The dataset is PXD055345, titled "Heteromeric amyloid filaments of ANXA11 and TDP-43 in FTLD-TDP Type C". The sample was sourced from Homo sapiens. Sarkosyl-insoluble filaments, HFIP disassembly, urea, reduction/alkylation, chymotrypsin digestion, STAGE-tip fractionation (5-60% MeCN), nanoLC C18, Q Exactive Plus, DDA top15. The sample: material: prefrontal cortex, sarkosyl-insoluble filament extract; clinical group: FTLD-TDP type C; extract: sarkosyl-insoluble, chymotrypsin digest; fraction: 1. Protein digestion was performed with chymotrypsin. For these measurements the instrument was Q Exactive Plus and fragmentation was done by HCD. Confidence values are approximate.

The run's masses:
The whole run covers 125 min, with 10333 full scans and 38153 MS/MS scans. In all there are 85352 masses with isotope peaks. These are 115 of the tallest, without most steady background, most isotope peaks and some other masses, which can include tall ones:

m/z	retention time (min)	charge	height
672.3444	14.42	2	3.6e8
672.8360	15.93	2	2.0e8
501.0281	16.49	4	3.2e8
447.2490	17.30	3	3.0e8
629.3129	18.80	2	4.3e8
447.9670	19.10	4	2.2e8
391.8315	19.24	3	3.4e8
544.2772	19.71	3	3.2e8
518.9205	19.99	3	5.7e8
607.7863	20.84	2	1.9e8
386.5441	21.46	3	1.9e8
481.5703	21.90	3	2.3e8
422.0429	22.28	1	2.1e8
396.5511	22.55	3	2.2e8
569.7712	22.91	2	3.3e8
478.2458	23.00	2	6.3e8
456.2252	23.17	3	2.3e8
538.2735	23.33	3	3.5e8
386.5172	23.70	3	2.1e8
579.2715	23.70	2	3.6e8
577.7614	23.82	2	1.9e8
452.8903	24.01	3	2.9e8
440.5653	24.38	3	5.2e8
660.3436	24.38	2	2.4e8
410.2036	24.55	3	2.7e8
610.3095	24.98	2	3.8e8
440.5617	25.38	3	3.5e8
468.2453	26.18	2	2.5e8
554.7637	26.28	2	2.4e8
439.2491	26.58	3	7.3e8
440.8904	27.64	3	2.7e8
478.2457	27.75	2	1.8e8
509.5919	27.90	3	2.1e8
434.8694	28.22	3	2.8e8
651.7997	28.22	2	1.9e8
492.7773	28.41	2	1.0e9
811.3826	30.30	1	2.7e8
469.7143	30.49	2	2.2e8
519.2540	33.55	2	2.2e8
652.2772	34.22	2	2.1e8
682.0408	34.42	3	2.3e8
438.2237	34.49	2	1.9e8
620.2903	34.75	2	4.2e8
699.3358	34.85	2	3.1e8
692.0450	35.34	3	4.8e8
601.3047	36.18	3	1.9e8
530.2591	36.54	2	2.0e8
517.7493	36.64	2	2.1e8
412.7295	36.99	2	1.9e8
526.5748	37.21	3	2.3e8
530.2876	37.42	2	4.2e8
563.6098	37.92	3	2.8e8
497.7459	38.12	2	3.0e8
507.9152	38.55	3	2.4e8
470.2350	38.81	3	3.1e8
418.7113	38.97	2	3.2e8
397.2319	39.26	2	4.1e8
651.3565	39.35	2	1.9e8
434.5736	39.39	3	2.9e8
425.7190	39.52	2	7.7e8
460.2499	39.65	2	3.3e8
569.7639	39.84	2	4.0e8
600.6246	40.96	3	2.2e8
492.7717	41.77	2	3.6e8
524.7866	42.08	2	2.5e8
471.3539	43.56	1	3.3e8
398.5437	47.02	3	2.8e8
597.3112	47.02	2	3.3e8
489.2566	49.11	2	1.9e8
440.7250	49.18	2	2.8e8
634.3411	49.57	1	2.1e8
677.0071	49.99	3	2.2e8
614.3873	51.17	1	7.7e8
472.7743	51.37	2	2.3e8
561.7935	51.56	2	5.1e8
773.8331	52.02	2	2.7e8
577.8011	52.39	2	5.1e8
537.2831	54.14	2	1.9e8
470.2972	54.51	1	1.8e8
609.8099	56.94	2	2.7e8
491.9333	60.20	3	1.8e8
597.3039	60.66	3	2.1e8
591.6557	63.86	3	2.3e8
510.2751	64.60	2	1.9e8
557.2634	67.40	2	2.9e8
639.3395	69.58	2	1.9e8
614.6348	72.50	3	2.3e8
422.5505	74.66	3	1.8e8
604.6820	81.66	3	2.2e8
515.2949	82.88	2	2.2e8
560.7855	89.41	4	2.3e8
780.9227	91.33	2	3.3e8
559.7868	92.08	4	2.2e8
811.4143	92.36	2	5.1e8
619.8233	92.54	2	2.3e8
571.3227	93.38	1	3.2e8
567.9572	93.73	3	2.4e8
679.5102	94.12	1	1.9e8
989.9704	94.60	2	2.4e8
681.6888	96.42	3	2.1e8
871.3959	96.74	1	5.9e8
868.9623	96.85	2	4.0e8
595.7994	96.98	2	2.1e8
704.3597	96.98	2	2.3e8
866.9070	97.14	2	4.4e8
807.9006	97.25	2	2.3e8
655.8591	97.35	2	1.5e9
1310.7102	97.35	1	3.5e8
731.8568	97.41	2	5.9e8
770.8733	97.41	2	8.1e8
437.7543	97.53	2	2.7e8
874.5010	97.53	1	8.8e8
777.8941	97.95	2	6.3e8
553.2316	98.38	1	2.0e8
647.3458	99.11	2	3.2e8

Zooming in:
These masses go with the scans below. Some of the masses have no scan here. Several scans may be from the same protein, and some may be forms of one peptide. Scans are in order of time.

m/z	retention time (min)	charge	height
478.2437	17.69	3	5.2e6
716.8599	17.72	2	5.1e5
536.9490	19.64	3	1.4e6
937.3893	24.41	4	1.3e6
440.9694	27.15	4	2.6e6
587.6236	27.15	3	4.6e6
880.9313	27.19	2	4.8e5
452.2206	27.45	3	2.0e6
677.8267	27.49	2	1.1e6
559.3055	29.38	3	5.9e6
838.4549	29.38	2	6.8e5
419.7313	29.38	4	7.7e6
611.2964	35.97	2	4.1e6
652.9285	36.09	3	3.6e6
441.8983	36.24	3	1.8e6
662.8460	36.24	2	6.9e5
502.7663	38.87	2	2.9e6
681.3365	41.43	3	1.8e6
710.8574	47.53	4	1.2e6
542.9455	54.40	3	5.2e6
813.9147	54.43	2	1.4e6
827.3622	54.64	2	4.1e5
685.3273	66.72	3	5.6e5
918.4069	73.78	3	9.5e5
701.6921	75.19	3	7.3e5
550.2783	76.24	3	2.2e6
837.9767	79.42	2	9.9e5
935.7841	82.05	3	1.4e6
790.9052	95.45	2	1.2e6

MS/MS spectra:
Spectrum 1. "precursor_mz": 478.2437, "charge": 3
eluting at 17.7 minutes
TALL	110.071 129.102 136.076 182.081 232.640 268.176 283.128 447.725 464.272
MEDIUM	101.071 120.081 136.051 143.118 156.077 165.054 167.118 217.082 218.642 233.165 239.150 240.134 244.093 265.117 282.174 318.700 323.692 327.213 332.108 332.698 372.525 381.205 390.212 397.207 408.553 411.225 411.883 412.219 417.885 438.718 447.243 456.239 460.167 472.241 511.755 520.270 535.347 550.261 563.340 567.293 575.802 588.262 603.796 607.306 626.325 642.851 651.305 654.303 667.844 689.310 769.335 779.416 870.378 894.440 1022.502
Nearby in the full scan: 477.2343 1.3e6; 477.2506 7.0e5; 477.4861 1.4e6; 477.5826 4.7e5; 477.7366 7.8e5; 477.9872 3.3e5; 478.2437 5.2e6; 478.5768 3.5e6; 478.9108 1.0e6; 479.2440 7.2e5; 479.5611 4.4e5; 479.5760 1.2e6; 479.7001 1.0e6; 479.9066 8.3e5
Peptide matches:
#1 GLRHVTDDQKTY (0.99)
From: Adenylyl cyclase-associated protein 2 (CAP2, P40123)
Marked peaks: 182.081: y1, 283.128: y2, 411.225: y3, 654.303: y5, 769.335: y6, 870.378: y7, 327.213: b3, 464.272: b4, 232.640: b4 2+, 563.340: b5, 282.174: b5 2+, 332.698: b6 2+, 779.416: b7, 390.212: b7 2+, 894.440: b8, 447.725: b8 2+, 1022.502: b9, 511.755: b9 2+, 575.802: b10 2+, 626.325: b11 2+, 265.117: y2-H2O, 447.243: b4-NH3, 323.692: b6-H2O 2+, 381.205: b7-H2O 2+, 438.718: b8-H2O 2+, 567.293: b10-NH3 2+, 143.118: a2, 535.347: a5, 472.241: prec-H2O 3+, 217.082: int TD, 244.093: int DQ, 332.108: int TDD, 460.167: int TDDQ, 101.071: Q immonium, 110.071: H immonium, 136.076: Y immonium

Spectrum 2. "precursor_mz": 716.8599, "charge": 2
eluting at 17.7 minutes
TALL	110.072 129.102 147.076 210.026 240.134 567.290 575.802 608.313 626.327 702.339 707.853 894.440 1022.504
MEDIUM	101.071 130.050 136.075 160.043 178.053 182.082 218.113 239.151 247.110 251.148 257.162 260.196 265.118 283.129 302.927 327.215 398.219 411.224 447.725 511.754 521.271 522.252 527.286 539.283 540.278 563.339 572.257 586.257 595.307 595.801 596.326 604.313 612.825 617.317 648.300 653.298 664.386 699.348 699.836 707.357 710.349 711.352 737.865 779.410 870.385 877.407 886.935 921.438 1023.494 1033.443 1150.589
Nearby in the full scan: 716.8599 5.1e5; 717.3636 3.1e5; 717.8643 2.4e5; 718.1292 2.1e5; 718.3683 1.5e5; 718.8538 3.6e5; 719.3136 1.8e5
Same neutral mass as scan 1, at another charge and at about the same time. The peaks in common include scan 1's b9, b9 2+, b10 2+, b11 2+, y1, y2, y3 and y7.
Peptide matches:
#1 GLRHVTDDQKTY (0.99)
From: Adenylyl cyclase-associated protein 2 (CAP2, P40123)
Marked peaks: 182.082: y1, 283.129: y2, 411.224: y3, 539.283: y4, 870.385: y7, 327.215: b3, 563.339: b5, 664.386: b6, 779.410: b7, 894.440: b8, 447.725: b8 2+, 1022.504: b9, 511.754: b9 2+, 1150.589: b10, 575.802: b10 2+, 626.327: b11 2+, 265.118: y2-H2O, 521.271: y4-H2O, 522.252: y4-NH3, 877.407: b8-NH3, 567.290: b10-NH3 2+, 617.317: b11-H2O 2+, 707.853: prec-H2O 2+, 257.162: int QK, 101.071: Q immonium, 110.072: H immonium, 136.075: Y immonium

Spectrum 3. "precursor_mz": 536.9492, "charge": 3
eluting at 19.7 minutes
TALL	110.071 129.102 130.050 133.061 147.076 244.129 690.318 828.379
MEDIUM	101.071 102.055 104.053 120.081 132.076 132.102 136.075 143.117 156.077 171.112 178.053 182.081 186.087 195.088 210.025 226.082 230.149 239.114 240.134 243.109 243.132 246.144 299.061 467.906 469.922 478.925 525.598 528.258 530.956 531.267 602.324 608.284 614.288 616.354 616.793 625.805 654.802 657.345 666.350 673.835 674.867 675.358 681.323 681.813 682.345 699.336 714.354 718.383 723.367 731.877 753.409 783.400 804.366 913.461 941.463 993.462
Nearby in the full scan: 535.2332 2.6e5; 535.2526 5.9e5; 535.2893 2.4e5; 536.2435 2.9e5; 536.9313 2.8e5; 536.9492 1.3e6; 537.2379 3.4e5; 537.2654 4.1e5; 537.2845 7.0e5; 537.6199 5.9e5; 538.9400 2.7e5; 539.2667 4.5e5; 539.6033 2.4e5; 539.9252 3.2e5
Peptide matches:
#1 NQQKDIEHKELVQ (0.99)
From: Golgin subfamily A member 4 (GOLGA4, Q13439)
Marked peaks: 147.076: y1, 246.144: y2, 616.354: y5, 753.409: y6, 243.109: b2, 614.288: b5, 993.462: b8, 625.805: b10 2+, 682.345: b11 2+, 731.877: b12 2+, 130.050: y1-NH3, 674.867: y11-H2O 2+, 675.358: y11-NH3 2+, 226.082: b2-NH3, 616.793: b10-H2O 2+, 673.835: b11-NH3 2+, 723.367: b12-NH3 2+, 530.956: prec-H2O 3+, 531.267: prec-NH3 3+, 101.071: Q immonium, 102.055: E immonium, 110.071: H immonium

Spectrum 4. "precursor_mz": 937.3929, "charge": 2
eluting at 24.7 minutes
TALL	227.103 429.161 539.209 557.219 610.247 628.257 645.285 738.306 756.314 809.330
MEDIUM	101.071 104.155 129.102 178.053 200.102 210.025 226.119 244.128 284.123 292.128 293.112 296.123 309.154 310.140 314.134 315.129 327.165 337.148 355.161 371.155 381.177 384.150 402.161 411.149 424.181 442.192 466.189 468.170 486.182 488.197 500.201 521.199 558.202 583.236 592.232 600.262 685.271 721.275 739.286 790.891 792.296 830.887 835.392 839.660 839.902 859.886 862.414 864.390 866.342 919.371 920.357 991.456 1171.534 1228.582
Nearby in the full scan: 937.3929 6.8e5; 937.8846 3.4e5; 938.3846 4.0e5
Peptide matches:
#1 TEQEEADSQ[Deamidated]GC[Carbamidomethyl]VQKTY (0.15)
#2 TEQEEADSQGC[Carbamidomethyl]VQ[Deamidated]KTY (0.15)
#3 TEQEEADSQGC[Carbamidomethyl]VQKTY picked at isotope +1 (0.05)
#4 none of these (0.65)
From: Golgin subfamily A member 4 (GOLGA4, Q13439), if the peptide is right
Marked peaks for the leading candidate: 488.197: b4, 685.271: y12-NH3 2+, 101.071: Q immonium

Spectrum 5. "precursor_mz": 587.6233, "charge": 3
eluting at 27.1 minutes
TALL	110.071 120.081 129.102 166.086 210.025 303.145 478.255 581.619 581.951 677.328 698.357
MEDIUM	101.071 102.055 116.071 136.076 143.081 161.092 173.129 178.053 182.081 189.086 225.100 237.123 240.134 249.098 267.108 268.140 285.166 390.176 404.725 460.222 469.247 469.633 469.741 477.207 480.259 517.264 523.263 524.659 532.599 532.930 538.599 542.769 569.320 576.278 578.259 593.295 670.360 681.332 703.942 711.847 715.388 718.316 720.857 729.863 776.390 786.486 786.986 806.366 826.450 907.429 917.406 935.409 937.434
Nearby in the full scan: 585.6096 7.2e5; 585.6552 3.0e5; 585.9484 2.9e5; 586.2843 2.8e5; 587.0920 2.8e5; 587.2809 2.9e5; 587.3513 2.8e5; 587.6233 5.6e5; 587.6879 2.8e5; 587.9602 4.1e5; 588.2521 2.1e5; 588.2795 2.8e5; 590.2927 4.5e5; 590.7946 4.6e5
Peptide matches:
#1 QRVGQEKEETVSSHF (0.99)
From: Golgin subfamily A member 4 (GOLGA4, Q13439)
Marked peaks: 166.086: y1, 303.145: y2, 390.176: y3, 477.207: y4, 576.278: y5, 677.328: y6, 806.366: y7, 935.409: y8, 285.166: b2, 569.320: b5, 698.357: b6, 826.450: b7, 478.255: b8 2+, 542.769: b9 2+, 593.295: b10 2+, 729.863: b13 2+, 917.406: y8-H2O, 268.140: b2-NH3, 681.332: b6-NH3, 404.725: b7-H2O 2+, 469.247: b8-H2O 2+, 469.741: b8-NH3 2+, 720.857: b13-H2O 2+, 101.071: a1, 670.360: a6, 581.619: prec-H2O 3+, 581.951: prec-NH3 3+, 225.100: int SH, 102.055: E immonium, 110.071: H immonium, 120.081: F immonium

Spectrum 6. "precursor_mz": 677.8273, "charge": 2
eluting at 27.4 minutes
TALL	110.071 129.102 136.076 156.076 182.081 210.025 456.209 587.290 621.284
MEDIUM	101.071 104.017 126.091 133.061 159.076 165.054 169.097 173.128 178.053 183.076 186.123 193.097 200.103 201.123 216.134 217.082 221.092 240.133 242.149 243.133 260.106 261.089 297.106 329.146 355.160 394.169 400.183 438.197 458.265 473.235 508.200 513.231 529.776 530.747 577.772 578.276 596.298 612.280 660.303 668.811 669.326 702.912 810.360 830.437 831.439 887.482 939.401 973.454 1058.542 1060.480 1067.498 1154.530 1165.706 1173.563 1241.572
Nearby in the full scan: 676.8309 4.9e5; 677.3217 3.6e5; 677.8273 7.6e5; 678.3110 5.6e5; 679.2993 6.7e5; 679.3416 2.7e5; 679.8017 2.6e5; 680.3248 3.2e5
Peptide matches:
#1 LSSKEREIDDY (0.99)
From: Receptor expression-enhancing protein 3 (REEP3, Q6NUK4)
Marked peaks: 182.081: y1, 297.106: y2, 810.360: y6, 939.401: y7, 1067.498: y8, 1154.530: y9, 577.772: y9 2+, 1241.572: y10, 621.284: y10 2+, 201.123: b2, 830.437: b7, 1058.542: b9, 529.776: b9 2+, 1173.563: b10, 587.290: b10 2+, 612.280: y10-H2O 2+, 173.128: a2, 136.076: Y immonium, 578.276: y9 2+ isotope

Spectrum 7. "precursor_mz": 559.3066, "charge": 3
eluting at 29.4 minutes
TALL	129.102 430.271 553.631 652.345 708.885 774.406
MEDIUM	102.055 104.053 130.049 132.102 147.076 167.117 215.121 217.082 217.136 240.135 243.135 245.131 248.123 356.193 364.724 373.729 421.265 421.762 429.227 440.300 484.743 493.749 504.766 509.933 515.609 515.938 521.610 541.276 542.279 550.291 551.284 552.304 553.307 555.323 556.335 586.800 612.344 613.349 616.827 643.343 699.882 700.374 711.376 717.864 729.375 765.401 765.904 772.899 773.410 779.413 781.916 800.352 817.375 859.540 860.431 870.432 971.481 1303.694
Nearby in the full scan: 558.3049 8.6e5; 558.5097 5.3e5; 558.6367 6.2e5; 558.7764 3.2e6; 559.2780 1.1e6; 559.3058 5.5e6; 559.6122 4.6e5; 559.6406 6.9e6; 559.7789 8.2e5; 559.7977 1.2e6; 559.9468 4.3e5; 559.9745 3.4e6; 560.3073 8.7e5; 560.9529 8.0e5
Peptide matches:
#1 KMLAEEDKRKVSEL (0.99)
From: Golgin subfamily A member 4 (GOLGA4, Q13439)
Marked peaks: 132.102: y1, 859.540: y7, 430.271: y7 2+, 552.304: y9 2+, 616.827: y10 2+, 1303.694: y11, 652.345: y11 2+, 708.885: y12 2+, 774.406: y13 2+, 817.375: b7, 551.284: b9 2+, 772.899: b13 2+, 243.135: y2-H2O, 429.227: y4-H2O, 421.265: y7-H2O 2+, 421.762: y7-NH3 2+, 643.343: y11-H2O 2+, 700.374: y12-NH3 2+, 765.401: y13-H2O 2+, 765.904: y13-NH3 2+, 800.352: b7-NH3, 542.279: b9-H2O 2+, 699.882: b12-NH3 2+, 553.307: prec-H2O 3+, 553.631: prec-NH3 3+, 217.082: int SE, 217.136: int ML-CO, 245.131: int ML, 102.055: E immonium, 104.053: M immonium

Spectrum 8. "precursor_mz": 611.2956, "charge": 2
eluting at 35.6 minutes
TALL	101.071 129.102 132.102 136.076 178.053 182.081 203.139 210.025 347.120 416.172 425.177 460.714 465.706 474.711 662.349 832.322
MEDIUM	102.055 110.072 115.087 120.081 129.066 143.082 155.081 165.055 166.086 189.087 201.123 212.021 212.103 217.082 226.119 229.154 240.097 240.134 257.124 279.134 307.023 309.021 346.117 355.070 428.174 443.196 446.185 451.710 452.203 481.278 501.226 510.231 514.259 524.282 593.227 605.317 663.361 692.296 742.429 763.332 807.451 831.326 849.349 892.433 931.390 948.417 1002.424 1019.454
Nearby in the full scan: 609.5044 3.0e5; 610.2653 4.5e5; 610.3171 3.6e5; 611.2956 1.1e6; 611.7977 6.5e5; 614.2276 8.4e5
Peptide matches:
#1 QQPHENDVAAL (0.90)
From: Adenylyl cyclase-associated protein 2 (CAP2, P40123)
Marked peaks: 132.102: y1, 203.139: y2, 257.124: b2, 849.349: b7, 425.177: b7 2+, 948.417: b8, 474.711: b8 2+, 1019.454: b9, 510.231: b9 2+, 240.097: b2-NH3, 832.322: b7-NH3, 416.172: b7-H2O 2+, 931.390: b8-NH3, 465.706: b8-H2O 2+, 1002.424: b9-NH3, 501.226: b9-H2O 2+, 101.071: a1, 593.227: int PHEND, 692.296: int PHENDV, 102.055: E immonium, 110.072: H immonium

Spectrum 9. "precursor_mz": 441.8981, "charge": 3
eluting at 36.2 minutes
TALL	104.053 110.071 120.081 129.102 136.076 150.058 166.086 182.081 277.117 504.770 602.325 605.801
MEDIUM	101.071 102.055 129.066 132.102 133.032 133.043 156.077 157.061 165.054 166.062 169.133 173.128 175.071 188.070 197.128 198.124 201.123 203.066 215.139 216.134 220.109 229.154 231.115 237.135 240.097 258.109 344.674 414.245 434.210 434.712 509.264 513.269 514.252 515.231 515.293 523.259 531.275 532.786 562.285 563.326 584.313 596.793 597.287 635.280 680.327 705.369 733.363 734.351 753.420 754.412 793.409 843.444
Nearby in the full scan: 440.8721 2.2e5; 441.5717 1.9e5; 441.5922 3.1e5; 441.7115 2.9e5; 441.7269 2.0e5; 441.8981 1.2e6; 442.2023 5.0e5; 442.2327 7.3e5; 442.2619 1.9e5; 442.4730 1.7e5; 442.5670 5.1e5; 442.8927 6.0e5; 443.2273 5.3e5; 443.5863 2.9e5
Peptide matches:
#1 ISDSKLKEQEF (0.98)
From: Golgin subfamily A member 4 (GOLGA4, Q13439)
Marked peaks: 166.086: y1, 680.327: y5, 793.409: y6, 504.770: y8 2+, 562.285: y9 2+, 605.801: y10 2+, 201.123: b2, 531.275: b5, 277.117: y2-H2O, 596.793: y10-H2O 2+, 597.287: y10-NH3 2+, 513.269: b5-H2O, 514.252: b5-NH3, 173.128: a2, 101.071: Q immonium, 102.055: E immonium, 120.081: F immonium

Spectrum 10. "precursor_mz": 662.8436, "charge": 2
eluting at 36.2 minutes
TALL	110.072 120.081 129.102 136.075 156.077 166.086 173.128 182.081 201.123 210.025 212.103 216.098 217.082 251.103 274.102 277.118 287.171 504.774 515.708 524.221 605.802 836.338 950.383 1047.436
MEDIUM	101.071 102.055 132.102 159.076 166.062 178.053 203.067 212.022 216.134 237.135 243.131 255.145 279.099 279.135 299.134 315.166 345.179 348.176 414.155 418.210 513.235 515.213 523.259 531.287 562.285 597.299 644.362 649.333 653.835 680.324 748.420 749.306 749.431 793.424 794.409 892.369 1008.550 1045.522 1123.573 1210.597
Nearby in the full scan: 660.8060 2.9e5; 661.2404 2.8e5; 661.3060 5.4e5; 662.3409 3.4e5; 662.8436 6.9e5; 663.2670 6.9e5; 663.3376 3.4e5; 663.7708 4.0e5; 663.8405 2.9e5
Peptide matches:
#1 ISDSKLKEQEF picked at isotope +1 (0.99)
From: Golgin subfamily A member 4 (GOLGA4, Q13439)
Marked peaks: 166.086: y1, 680.324: y5, 793.424: y6, 1008.550: y8, 504.774: y8 2+, 1123.573: y9, 562.285: y9 2+, 1210.597: y10, 605.802: y10 2+, 201.123: b2, 531.287: b5, 644.362: b6, 277.118: y2-H2O, 597.299: y10-NH3 2+, 173.128: a2, 653.835: prec-NH3 2+, 101.071: Q immonium, 102.055: E immonium, 120.081: F immonium

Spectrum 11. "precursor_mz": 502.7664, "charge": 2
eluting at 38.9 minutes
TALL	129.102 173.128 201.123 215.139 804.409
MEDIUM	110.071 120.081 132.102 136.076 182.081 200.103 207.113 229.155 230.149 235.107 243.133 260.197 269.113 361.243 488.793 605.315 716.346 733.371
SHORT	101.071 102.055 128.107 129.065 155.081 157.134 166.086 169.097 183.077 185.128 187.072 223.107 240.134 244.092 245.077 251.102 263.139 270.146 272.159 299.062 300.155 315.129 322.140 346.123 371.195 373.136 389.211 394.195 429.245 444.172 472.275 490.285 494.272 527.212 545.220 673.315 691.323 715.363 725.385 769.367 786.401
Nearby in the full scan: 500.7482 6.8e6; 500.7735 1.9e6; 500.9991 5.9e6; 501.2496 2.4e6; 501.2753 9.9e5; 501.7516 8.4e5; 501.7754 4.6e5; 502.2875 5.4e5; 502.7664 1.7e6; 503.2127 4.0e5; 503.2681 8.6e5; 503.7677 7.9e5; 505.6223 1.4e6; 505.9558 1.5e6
Peptide matches:
#1 SLAQDETKL (0.99)
From: Golgin subfamily A member 4 (GOLGA4, Q13439)
Marked peaks: 132.102: y1, 260.197: y2, 361.243: y3, 490.285: y4, 605.315: y5, 733.371: y6, 804.409: y7, 201.123: b2, 272.159: b3, 472.275: y4-H2O, 715.363: y6-H2O, 716.346: y6-NH3, 786.401: y7-H2O, 394.195: y7-NH3 2+, 173.128: a2, 157.134: int LA-CO, 185.128: int LA, 200.103: int AQ, 230.149: int TK, 244.092: int QD, 245.077: int DE, 315.129: int AQD, 346.123: int DET, 373.136: int QDE, 444.172: int AQDE, 101.071: Q immonium, 102.055: E immonium

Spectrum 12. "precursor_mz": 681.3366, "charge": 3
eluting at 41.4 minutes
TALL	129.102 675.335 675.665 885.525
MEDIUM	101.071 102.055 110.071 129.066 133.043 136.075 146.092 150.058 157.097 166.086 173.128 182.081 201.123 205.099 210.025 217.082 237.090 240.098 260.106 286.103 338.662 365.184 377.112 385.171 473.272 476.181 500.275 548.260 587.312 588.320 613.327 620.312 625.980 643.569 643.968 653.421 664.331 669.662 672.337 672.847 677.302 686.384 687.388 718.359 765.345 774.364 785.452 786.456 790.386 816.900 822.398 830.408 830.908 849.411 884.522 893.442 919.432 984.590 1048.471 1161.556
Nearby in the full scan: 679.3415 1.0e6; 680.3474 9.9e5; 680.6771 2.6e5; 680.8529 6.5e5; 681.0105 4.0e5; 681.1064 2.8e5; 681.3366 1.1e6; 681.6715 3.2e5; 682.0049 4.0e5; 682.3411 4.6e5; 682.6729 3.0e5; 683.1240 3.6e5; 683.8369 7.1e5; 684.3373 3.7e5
Peptide matches:
#1 QQATHQLEEKENQIKSM (0.90)
From: Golgin subfamily A member 4 (GOLGA4, Q13439)
Marked peaks: 150.058: y1, 237.090: y2, 365.184: y3, 849.411: y7, 893.442: y15 2+, 588.320: y5-H2O, 240.098: b2-NH3, 548.260: b5-H2O, 677.302: b6-NH3, 338.662: b6-H2O 2+, 790.386: b7-NH3, 919.432: b8-NH3, 1048.471: b9-NH3, 774.364: b13-NH3 2+, 830.408: b14-H2O 2+, 101.071: a1, 675.335: prec-H2O 3+, 675.665: prec-NH3 3+, 102.055: E immonium, 110.071: H immonium, 830.908: b14-H2O 2+ isotope

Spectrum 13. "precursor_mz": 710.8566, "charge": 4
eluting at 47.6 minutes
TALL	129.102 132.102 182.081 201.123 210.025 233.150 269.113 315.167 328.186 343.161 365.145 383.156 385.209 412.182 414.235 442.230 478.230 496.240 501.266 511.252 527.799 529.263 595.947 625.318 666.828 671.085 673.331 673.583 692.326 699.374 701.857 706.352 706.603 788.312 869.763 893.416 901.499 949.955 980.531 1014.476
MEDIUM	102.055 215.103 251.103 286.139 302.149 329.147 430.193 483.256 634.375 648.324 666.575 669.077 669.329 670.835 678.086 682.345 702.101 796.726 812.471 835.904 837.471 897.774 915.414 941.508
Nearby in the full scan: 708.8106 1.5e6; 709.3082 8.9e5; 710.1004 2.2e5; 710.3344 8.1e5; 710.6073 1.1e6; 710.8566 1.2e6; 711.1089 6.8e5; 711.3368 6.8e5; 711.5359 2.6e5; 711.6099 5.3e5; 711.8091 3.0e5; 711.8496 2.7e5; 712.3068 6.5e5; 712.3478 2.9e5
Peptide matches:
#1 DQEREEKIKQEQEDLELKHNSTL picked at isotope +1 (0.90)
From: Golgin subfamily A member 4 (GOLGA4, Q13439)
Marked peaks: 132.102: y1, 233.150: y2, 699.374: y6, 812.471: y7, 941.508: y8, 527.799: y9 2+, 915.414: b7, 835.904: b13 2+, 893.416: b14 2+, 595.947: b14 3+, 949.955: b15 2+, 1014.476: b16 2+, 869.763: b21 3+, 682.345: y6-NH3, 706.352: prec-NH3 4+, 102.055: E immonium, 706.603: prec-NH3 4+ isotope

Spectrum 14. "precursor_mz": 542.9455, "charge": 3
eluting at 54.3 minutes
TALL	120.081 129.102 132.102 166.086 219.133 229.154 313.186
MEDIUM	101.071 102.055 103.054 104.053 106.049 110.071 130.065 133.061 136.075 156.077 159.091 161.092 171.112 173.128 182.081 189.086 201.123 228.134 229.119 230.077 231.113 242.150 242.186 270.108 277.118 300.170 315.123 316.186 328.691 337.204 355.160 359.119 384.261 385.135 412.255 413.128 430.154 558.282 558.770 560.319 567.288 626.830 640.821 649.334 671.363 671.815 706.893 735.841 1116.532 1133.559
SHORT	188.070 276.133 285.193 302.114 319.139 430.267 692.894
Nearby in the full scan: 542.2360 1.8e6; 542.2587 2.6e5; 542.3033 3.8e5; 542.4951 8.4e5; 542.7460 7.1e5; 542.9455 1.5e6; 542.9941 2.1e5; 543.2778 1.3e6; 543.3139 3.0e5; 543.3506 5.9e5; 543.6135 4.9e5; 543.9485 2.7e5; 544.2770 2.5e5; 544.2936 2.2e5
Peptide matches:
#1 TSKLKTTDEEFQSL (0.99)
From: Golgin subfamily A member 4 (GOLGA4, Q13439)
Marked peaks: 132.102: y1, 219.133: y2, 189.086: b2, 159.091: b3 2+, 430.267: b4, 1133.559: b10, 567.288: b10 2+, 640.821: b11 2+, 201.123: y2-H2O, 412.255: b4-H2O, 1116.532: b10-NH3, 558.282: b10-H2O 2+, 558.770: b10-NH3 2+, 161.092: a2, 101.071: Q immonium, 102.055: E immonium, 120.081: F immonium

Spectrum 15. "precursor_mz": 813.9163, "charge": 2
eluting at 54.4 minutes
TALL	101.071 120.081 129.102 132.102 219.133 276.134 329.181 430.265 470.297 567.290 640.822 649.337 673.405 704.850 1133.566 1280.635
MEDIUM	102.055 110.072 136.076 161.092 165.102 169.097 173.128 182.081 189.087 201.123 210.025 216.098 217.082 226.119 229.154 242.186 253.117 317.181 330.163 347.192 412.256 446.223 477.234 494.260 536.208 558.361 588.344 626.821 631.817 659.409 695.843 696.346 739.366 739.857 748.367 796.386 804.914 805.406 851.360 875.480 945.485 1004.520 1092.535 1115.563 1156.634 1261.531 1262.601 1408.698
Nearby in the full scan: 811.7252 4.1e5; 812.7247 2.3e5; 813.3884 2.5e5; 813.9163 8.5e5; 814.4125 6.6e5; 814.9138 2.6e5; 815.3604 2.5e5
Same neutral mass as scan 14, in a different charge state and at about the same time. Recurring here: scan 14's b2, b4, b10, b10 2+, b11 2+, y1 and y2.
Peptide matches:
#1 TSKLKTTDEEFQSL (0.99)
From: Golgin subfamily A member 4 (GOLGA4, Q13439)
Marked peaks: 132.102: y1, 219.133: y2, 347.192: y3, 494.260: y4, 189.087: b2, 317.181: b3, 430.265: b4, 558.361: b5, 659.409: b6, 875.480: b8, 1004.520: b9, 1133.566: b10, 567.290: b10 2+, 1280.635: b11, 640.822: b11 2+, 1408.698: b12, 704.850: b12 2+, 748.367: b13 2+, 201.123: y2-H2O, 329.181: y3-H2O, 330.163: y3-NH3, 477.234: y4-NH3, 412.256: b4-H2O, 1115.563: b10-H2O, 631.817: b11-H2O 2+, 695.843: b12-H2O 2+, 739.366: b13-H2O 2+, 739.857: b13-NH3 2+, 161.092: a2, 804.914: prec-H2O 2+, 805.406: prec-NH3 2+, 216.098: int QS, 217.082: int TD, 242.186: int KL, 276.134: int FQ, 446.223: int KTTD, 101.071: Q immonium, 102.055: E immonium, 120.081: F immonium, 696.346: b12-H2O 2+ isotope

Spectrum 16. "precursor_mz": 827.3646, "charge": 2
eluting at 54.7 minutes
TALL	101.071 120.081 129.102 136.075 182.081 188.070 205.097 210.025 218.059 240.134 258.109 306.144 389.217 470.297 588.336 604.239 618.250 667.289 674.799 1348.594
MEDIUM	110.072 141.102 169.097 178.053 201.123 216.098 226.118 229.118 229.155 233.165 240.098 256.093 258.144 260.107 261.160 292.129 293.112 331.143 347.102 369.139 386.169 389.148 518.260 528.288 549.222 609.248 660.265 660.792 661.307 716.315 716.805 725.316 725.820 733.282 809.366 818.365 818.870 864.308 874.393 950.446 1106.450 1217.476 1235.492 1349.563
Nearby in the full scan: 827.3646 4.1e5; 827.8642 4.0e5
Peptide matches:
#1 GC[Carbamidomethyl]EKEEMNKEITW (0.99)
From: Golgin subfamily A member 4 (GOLGA4, Q13439)
Marked peaks: 205.097: y1, 306.144: y2, 218.059: b2, 347.102: b3, 604.239: b5, 733.282: b6, 864.308: b7, 1106.450: b9, 1235.492: b10, 618.250: b10 2+, 1348.594: b11, 674.799: b11 2+, 725.316: b12 2+, 1217.476: b10-H2O, 609.248: b10-H2O 2+, 716.315: b12-H2O 2+, 716.805: b12-NH3 2+, 818.365: prec-H2O 2+, 725.820: b12 2+ isotope, 818.870: prec-H2O 2+ isotope

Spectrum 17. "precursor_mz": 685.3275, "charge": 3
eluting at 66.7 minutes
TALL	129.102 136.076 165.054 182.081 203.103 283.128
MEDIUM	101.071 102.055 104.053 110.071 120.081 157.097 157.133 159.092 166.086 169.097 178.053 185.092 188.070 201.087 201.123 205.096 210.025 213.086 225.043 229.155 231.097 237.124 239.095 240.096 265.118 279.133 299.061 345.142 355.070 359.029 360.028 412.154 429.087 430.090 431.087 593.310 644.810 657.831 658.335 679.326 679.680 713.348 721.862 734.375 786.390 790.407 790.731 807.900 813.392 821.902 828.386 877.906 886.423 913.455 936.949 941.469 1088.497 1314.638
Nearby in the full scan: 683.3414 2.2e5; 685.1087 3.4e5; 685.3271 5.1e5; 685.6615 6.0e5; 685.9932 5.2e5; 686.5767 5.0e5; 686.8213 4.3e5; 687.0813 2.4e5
Peptide matches:
#1 TESENKLRDLQQEAETY (0.90)
From: Golgin subfamily A member 4 (GOLGA4, Q13439)
Marked peaks: 182.081: y1, 283.128: y2, 231.097: b2, 657.831: b11 2+, 721.862: b12 2+, 786.390: b13 2+, 821.902: b14 2+, 886.423: b15 2+, 936.949: b16 2+, 265.118: y2-H2O, 213.086: b2-H2O, 941.469: b8-NH3, 713.348: b12-NH3 2+, 813.392: b14-NH3 2+, 877.906: b15-NH3 2+, 203.103: a2, 679.326: prec-H2O 3+, 201.087: int EA, 101.071: Q immonium, 102.055: E immonium, 136.076: Y immonium, 658.335: b11 2+ isotope

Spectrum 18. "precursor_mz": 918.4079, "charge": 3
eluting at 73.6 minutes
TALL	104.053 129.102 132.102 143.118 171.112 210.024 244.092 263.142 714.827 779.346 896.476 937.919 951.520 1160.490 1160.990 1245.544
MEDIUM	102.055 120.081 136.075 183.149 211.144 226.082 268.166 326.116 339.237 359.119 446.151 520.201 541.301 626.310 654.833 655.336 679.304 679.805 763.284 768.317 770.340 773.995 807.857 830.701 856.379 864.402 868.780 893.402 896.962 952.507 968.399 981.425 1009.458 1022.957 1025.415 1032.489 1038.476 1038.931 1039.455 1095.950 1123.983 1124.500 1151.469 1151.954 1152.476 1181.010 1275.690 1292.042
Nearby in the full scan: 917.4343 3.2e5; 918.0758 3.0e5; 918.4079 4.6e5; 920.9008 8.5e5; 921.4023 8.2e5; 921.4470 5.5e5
Peptide matches:
#1 GIPLKDGDEKTDEEAEGPYSDNEML picked at isotope +1 (0.90)
From: Receptor expression-enhancing protein 3 (REEP3, Q6NUK4)
Marked peaks: 132.102: y1, 263.142: y2, 968.399: y8, 1025.415: y9, 171.112: b2, 268.166: b3, 864.402: b16 2+, 1022.957: b19 2+, 1123.983: b21 2+, 1181.010: b22 2+, 1245.544: b23 2+, 626.310: b12-H2O 2+, 143.118: a2, 339.237: int PLK, 359.119: int DNE, 446.151: int SDNE, 102.055: E immonium, 104.053: M immonium, 136.075: Y immonium

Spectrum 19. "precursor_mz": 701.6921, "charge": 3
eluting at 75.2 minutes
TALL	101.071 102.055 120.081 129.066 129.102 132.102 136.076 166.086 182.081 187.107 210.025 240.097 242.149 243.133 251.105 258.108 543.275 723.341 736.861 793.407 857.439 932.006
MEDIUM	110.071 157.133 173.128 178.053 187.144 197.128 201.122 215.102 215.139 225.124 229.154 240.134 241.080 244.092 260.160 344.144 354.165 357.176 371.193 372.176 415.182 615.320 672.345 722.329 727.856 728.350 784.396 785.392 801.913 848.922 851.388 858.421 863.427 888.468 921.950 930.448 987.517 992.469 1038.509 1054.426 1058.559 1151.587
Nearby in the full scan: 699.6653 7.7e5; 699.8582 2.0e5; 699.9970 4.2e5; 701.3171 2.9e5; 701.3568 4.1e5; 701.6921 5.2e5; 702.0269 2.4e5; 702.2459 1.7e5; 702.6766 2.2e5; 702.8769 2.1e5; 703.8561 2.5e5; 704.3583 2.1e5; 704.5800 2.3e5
Peptide matches:
#1 KEEGVKQDTTLNELQEQL picked at isotope +1 (0.90)
From: Golgin subfamily A member 4 (GOLGA4, Q13439)
Marked peaks: 132.102: y1, 260.160: y2, 543.275: b5, 615.320: b11 2+, 672.345: b12 2+, 736.861: b13 2+, 793.407: b14 2+, 857.439: b15 2+, 921.950: b16 2+, 242.149: y2-H2O, 243.133: y2-NH3, 371.193: y3-H2O, 372.176: y3-NH3, 240.134: b2-H2O, 727.856: b13-H2O 2+, 728.350: b13-NH3 2+, 784.396: b14-H2O 2+, 848.922: b15-NH3 2+, 357.176: int LNE, 415.182: int EEGV, 101.071: Q immonium, 102.055: E immonium

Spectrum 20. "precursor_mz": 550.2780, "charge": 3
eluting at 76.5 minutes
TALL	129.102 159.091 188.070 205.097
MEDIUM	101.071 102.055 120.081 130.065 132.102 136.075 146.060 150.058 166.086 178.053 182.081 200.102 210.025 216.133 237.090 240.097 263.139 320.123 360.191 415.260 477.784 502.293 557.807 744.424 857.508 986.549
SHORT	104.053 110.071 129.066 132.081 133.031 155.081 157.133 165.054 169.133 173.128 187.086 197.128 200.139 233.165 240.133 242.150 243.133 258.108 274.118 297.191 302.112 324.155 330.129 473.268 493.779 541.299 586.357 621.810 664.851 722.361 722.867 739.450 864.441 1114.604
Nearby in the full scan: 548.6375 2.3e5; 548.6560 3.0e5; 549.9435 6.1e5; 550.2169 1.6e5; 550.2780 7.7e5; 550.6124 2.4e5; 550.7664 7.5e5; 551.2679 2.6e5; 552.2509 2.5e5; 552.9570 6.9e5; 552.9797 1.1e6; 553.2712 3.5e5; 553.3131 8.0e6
Peptide matches:
#1 SKEKISALEQVDDW picked at isotope +1 (0.99)
From: Golgin subfamily A member 4 (GOLGA4, Q13439)
Marked peaks: 205.097: y1, 320.123: y2, 216.133: b2, 473.268: b4, 586.357: b5, 744.424: b7, 857.508: b8, 986.549: b9, 493.779: b9 2+, 1114.604: b10, 557.807: b10 2+, 664.851: b12 2+, 722.361: b13 2+, 187.086: y1-H2O, 302.112: y2-H2O, 330.129: int VDD, 101.071: Q immonium, 102.055: E immonium, 159.091: W immonium, 722.867: b13 2+ isotope

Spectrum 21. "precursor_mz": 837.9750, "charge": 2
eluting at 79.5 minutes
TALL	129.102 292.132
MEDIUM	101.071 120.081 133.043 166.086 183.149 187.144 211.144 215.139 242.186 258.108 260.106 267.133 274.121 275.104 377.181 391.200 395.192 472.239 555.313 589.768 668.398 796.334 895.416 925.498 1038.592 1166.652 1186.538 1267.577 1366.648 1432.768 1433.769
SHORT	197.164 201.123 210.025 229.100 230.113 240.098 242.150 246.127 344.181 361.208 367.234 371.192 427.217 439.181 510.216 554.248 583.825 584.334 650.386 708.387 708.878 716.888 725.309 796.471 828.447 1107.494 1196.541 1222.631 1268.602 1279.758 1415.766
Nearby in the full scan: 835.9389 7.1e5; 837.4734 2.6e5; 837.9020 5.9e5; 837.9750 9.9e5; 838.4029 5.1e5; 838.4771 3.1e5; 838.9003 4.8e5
Peptide matches:
#1 LKPISEKIQEIQTF picked at isotope +1 (0.90)
From: Adenylyl cyclase-associated protein 2 (CAP2, P40123)
Marked peaks: 166.086: y1, 267.133: y2, 395.192: y3, 1222.631: y10, 1432.768: y12, 716.888: y12 2+, 242.186: b2, 668.398: b6, 1279.758: b11, 377.181: y3-H2O, 650.386: b6-H2O, 101.071: Q immonium, 120.081: F immonium, 1433.769: y12 isotope

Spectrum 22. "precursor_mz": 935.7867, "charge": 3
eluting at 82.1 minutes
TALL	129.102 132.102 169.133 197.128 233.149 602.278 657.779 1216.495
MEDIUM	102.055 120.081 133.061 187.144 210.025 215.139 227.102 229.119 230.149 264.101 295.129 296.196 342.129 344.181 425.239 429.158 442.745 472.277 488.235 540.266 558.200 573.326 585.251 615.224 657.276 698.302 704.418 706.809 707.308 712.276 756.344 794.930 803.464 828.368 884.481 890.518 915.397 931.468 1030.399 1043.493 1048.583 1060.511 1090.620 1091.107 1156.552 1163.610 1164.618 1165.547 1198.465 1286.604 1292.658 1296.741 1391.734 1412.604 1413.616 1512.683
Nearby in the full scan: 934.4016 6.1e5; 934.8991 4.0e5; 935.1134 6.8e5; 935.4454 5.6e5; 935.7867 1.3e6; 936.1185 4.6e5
Peptide matches:
#1 TKEENPESDGEPVVEDGTSVKTLETL picked at isotope +2 (0.99)
From: Golgin subfamily A member 4 (GOLGA4, Q13439)
Marked peaks: 132.102: y1, 233.149: y2, 704.418: y6, 890.518: y8, 1048.583: y10, 1163.610: y11, 1292.658: y12, 1391.734: y13, 230.149: b2, 488.235: b4, 602.278: b5, 828.368: b7, 915.397: b8, 1216.495: b11, 657.276: b12 2+, 1412.604: b13, 706.809: b13 2+, 756.344: b14 2+, 215.139: y2-H2O, 344.181: y3-H2O, 585.251: b5-NH3, 698.302: b13-NH3 2+, 169.133: int PV-CO, 197.128: int PV, 227.102: int PE, 229.119: int VE, 296.196: int PVV, 425.239: int EPVV, 429.158: int PESD, 472.277: int KTLE, 540.266: int PVVED, 615.224: int PESDGE, 102.055: E immonium, 657.779: b12 2+ isotope, 707.308: b13 2+ isotope, 1164.618: y11 isotope, 1413.616: b13 isotope

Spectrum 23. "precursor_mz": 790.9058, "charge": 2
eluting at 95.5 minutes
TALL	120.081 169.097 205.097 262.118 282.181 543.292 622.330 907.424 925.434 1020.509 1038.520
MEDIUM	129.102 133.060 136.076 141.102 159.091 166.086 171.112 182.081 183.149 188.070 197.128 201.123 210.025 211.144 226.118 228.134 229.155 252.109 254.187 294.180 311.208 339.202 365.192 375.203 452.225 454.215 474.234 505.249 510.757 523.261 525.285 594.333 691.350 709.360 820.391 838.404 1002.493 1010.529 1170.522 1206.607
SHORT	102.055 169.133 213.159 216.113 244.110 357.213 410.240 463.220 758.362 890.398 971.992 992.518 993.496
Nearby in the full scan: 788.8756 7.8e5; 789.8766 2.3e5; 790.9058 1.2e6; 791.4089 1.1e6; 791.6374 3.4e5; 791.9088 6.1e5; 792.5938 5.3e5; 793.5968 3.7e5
Peptide matches:
#1 NHLSAVSESIPALGW (0.99)
From: Adenylyl cyclase-associated protein 2 (CAP2, P40123)
Marked peaks: 205.097: y1, 262.118: y2, 375.203: y3, 543.292: y5, 252.109: b2, 365.192: b3, 452.225: b4, 523.261: b5, 622.330: b6, 709.360: b7, 838.404: b8, 925.434: b9, 463.220: b9 2+, 1038.520: b10, 1206.607: b12, 244.110: y2-H2O, 505.249: b5-H2O, 691.350: b7-H2O, 820.391: b8-H2O, 907.424: b9-H2O, 454.215: b9-H2O 2+, 1020.509: b10-H2O, 510.757: b10-H2O 2+, 594.333: a6, 1010.529: a10, 141.102: int PA-CO, 169.097: int PA, 171.112: int AV, 183.149: int IP-CO, 201.123: int LS, 211.144: int IP, 282.181: int IPA, 339.202: int PALG, 102.055: E immonium, 159.091: W immonium

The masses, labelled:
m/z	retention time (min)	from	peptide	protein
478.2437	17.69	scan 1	GLRHVTDDQKTY	CAP2
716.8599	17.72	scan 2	GLRHVTDDQKTY	CAP2
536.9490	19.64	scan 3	NQQKDIEHKELVQ	GOLGA4
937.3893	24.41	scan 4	TEQEEADSQ[Deamidated]GC[Carbamidomethyl]VQKTY (only a guess)	GOLGA4, if the peptide is right
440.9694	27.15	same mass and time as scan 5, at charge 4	QRVGQEKEETVSSHF	GOLGA4
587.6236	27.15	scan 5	QRVGQEKEETVSSHF	GOLGA4
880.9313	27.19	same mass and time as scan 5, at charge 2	QRVGQEKEETVSSHF	GOLGA4
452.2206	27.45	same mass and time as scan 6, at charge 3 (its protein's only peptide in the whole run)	LSSKEREIDDY	REEP3 (rests on one peptide)
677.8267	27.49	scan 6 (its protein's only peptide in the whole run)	LSSKEREIDDY	REEP3 (rests on one peptide)
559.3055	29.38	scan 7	KMLAEEDKRKVSEL	GOLGA4
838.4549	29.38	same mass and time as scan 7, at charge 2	KMLAEEDKRKVSEL	GOLGA4
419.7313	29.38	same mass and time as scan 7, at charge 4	KMLAEEDKRKVSEL	GOLGA4
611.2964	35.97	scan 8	QQPHENDVAAL	CAP2
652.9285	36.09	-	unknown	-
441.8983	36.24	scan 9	ISDSKLKEQEF	GOLGA4
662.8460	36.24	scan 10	ISDSKLKEQEF picked at isotope +1	GOLGA4
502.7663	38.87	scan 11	SLAQDETKL	GOLGA4
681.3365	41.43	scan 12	QQATHQLEEKENQIKSM	GOLGA4
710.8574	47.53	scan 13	DQEREEKIKQEQEDLELKHNSTL picked at isotope +1	GOLGA4
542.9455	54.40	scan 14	TSKLKTTDEEFQSL	GOLGA4
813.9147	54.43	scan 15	TSKLKTTDEEFQSL	GOLGA4
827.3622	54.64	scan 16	GC[Carbamidomethyl]EKEEMNKEITW	GOLGA4
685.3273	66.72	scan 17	TESENKLRDLQQEAETY	GOLGA4
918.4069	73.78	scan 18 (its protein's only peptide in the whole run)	GIPLKDGDEKTDEEAEGPYSDNEML picked at isotope +1	REEP3 (rests on one peptide)
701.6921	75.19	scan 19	KEEGVKQDTTLNELQEQL picked at isotope +1	GOLGA4
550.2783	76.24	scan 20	SKEKISALEQVDDW picked at isotope +1	GOLGA4
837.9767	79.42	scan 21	LKPISEKIQEIQTF picked at isotope +1	CAP2
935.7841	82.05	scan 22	TKEENPESDGEPVVEDGTSVKTLETL picked at isotope +2	GOLGA4
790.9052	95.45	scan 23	NHLSAVSESIPALGW	CAP2

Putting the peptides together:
- Scans 1, 2, 8, 21 and 23: 4 peptides of Adenylyl cyclase-associated protein 2 (CAP2, P40123). These scans cover residues 96-120, 131-145 and 276-287 of its 477 residues.
- Scans 3, 5, 7, 9, 10, 11, 12, 13, 14, 15, 16, 17, 19, 20 and 22: 13 peptides of Golgin subfamily A member 4 (GOLGA4, Q13439). These scans cover residues 259-284, 549-565, 1084-1096, 1098-1115, 1124-1132, 1161-1188, 1293-1309, 1425-1438, 1552-1564, 1753-1767, 1972-1994 and 2119-2129 of its 2230 residues. Scan 4 may belong here too.
- Scans 6 and 18: 2 peptides of Receptor expression-enhancing protein 3 (REEP3, Q6NUK4). These scans cover residues 96-106 and 191-215 of its 255 residues.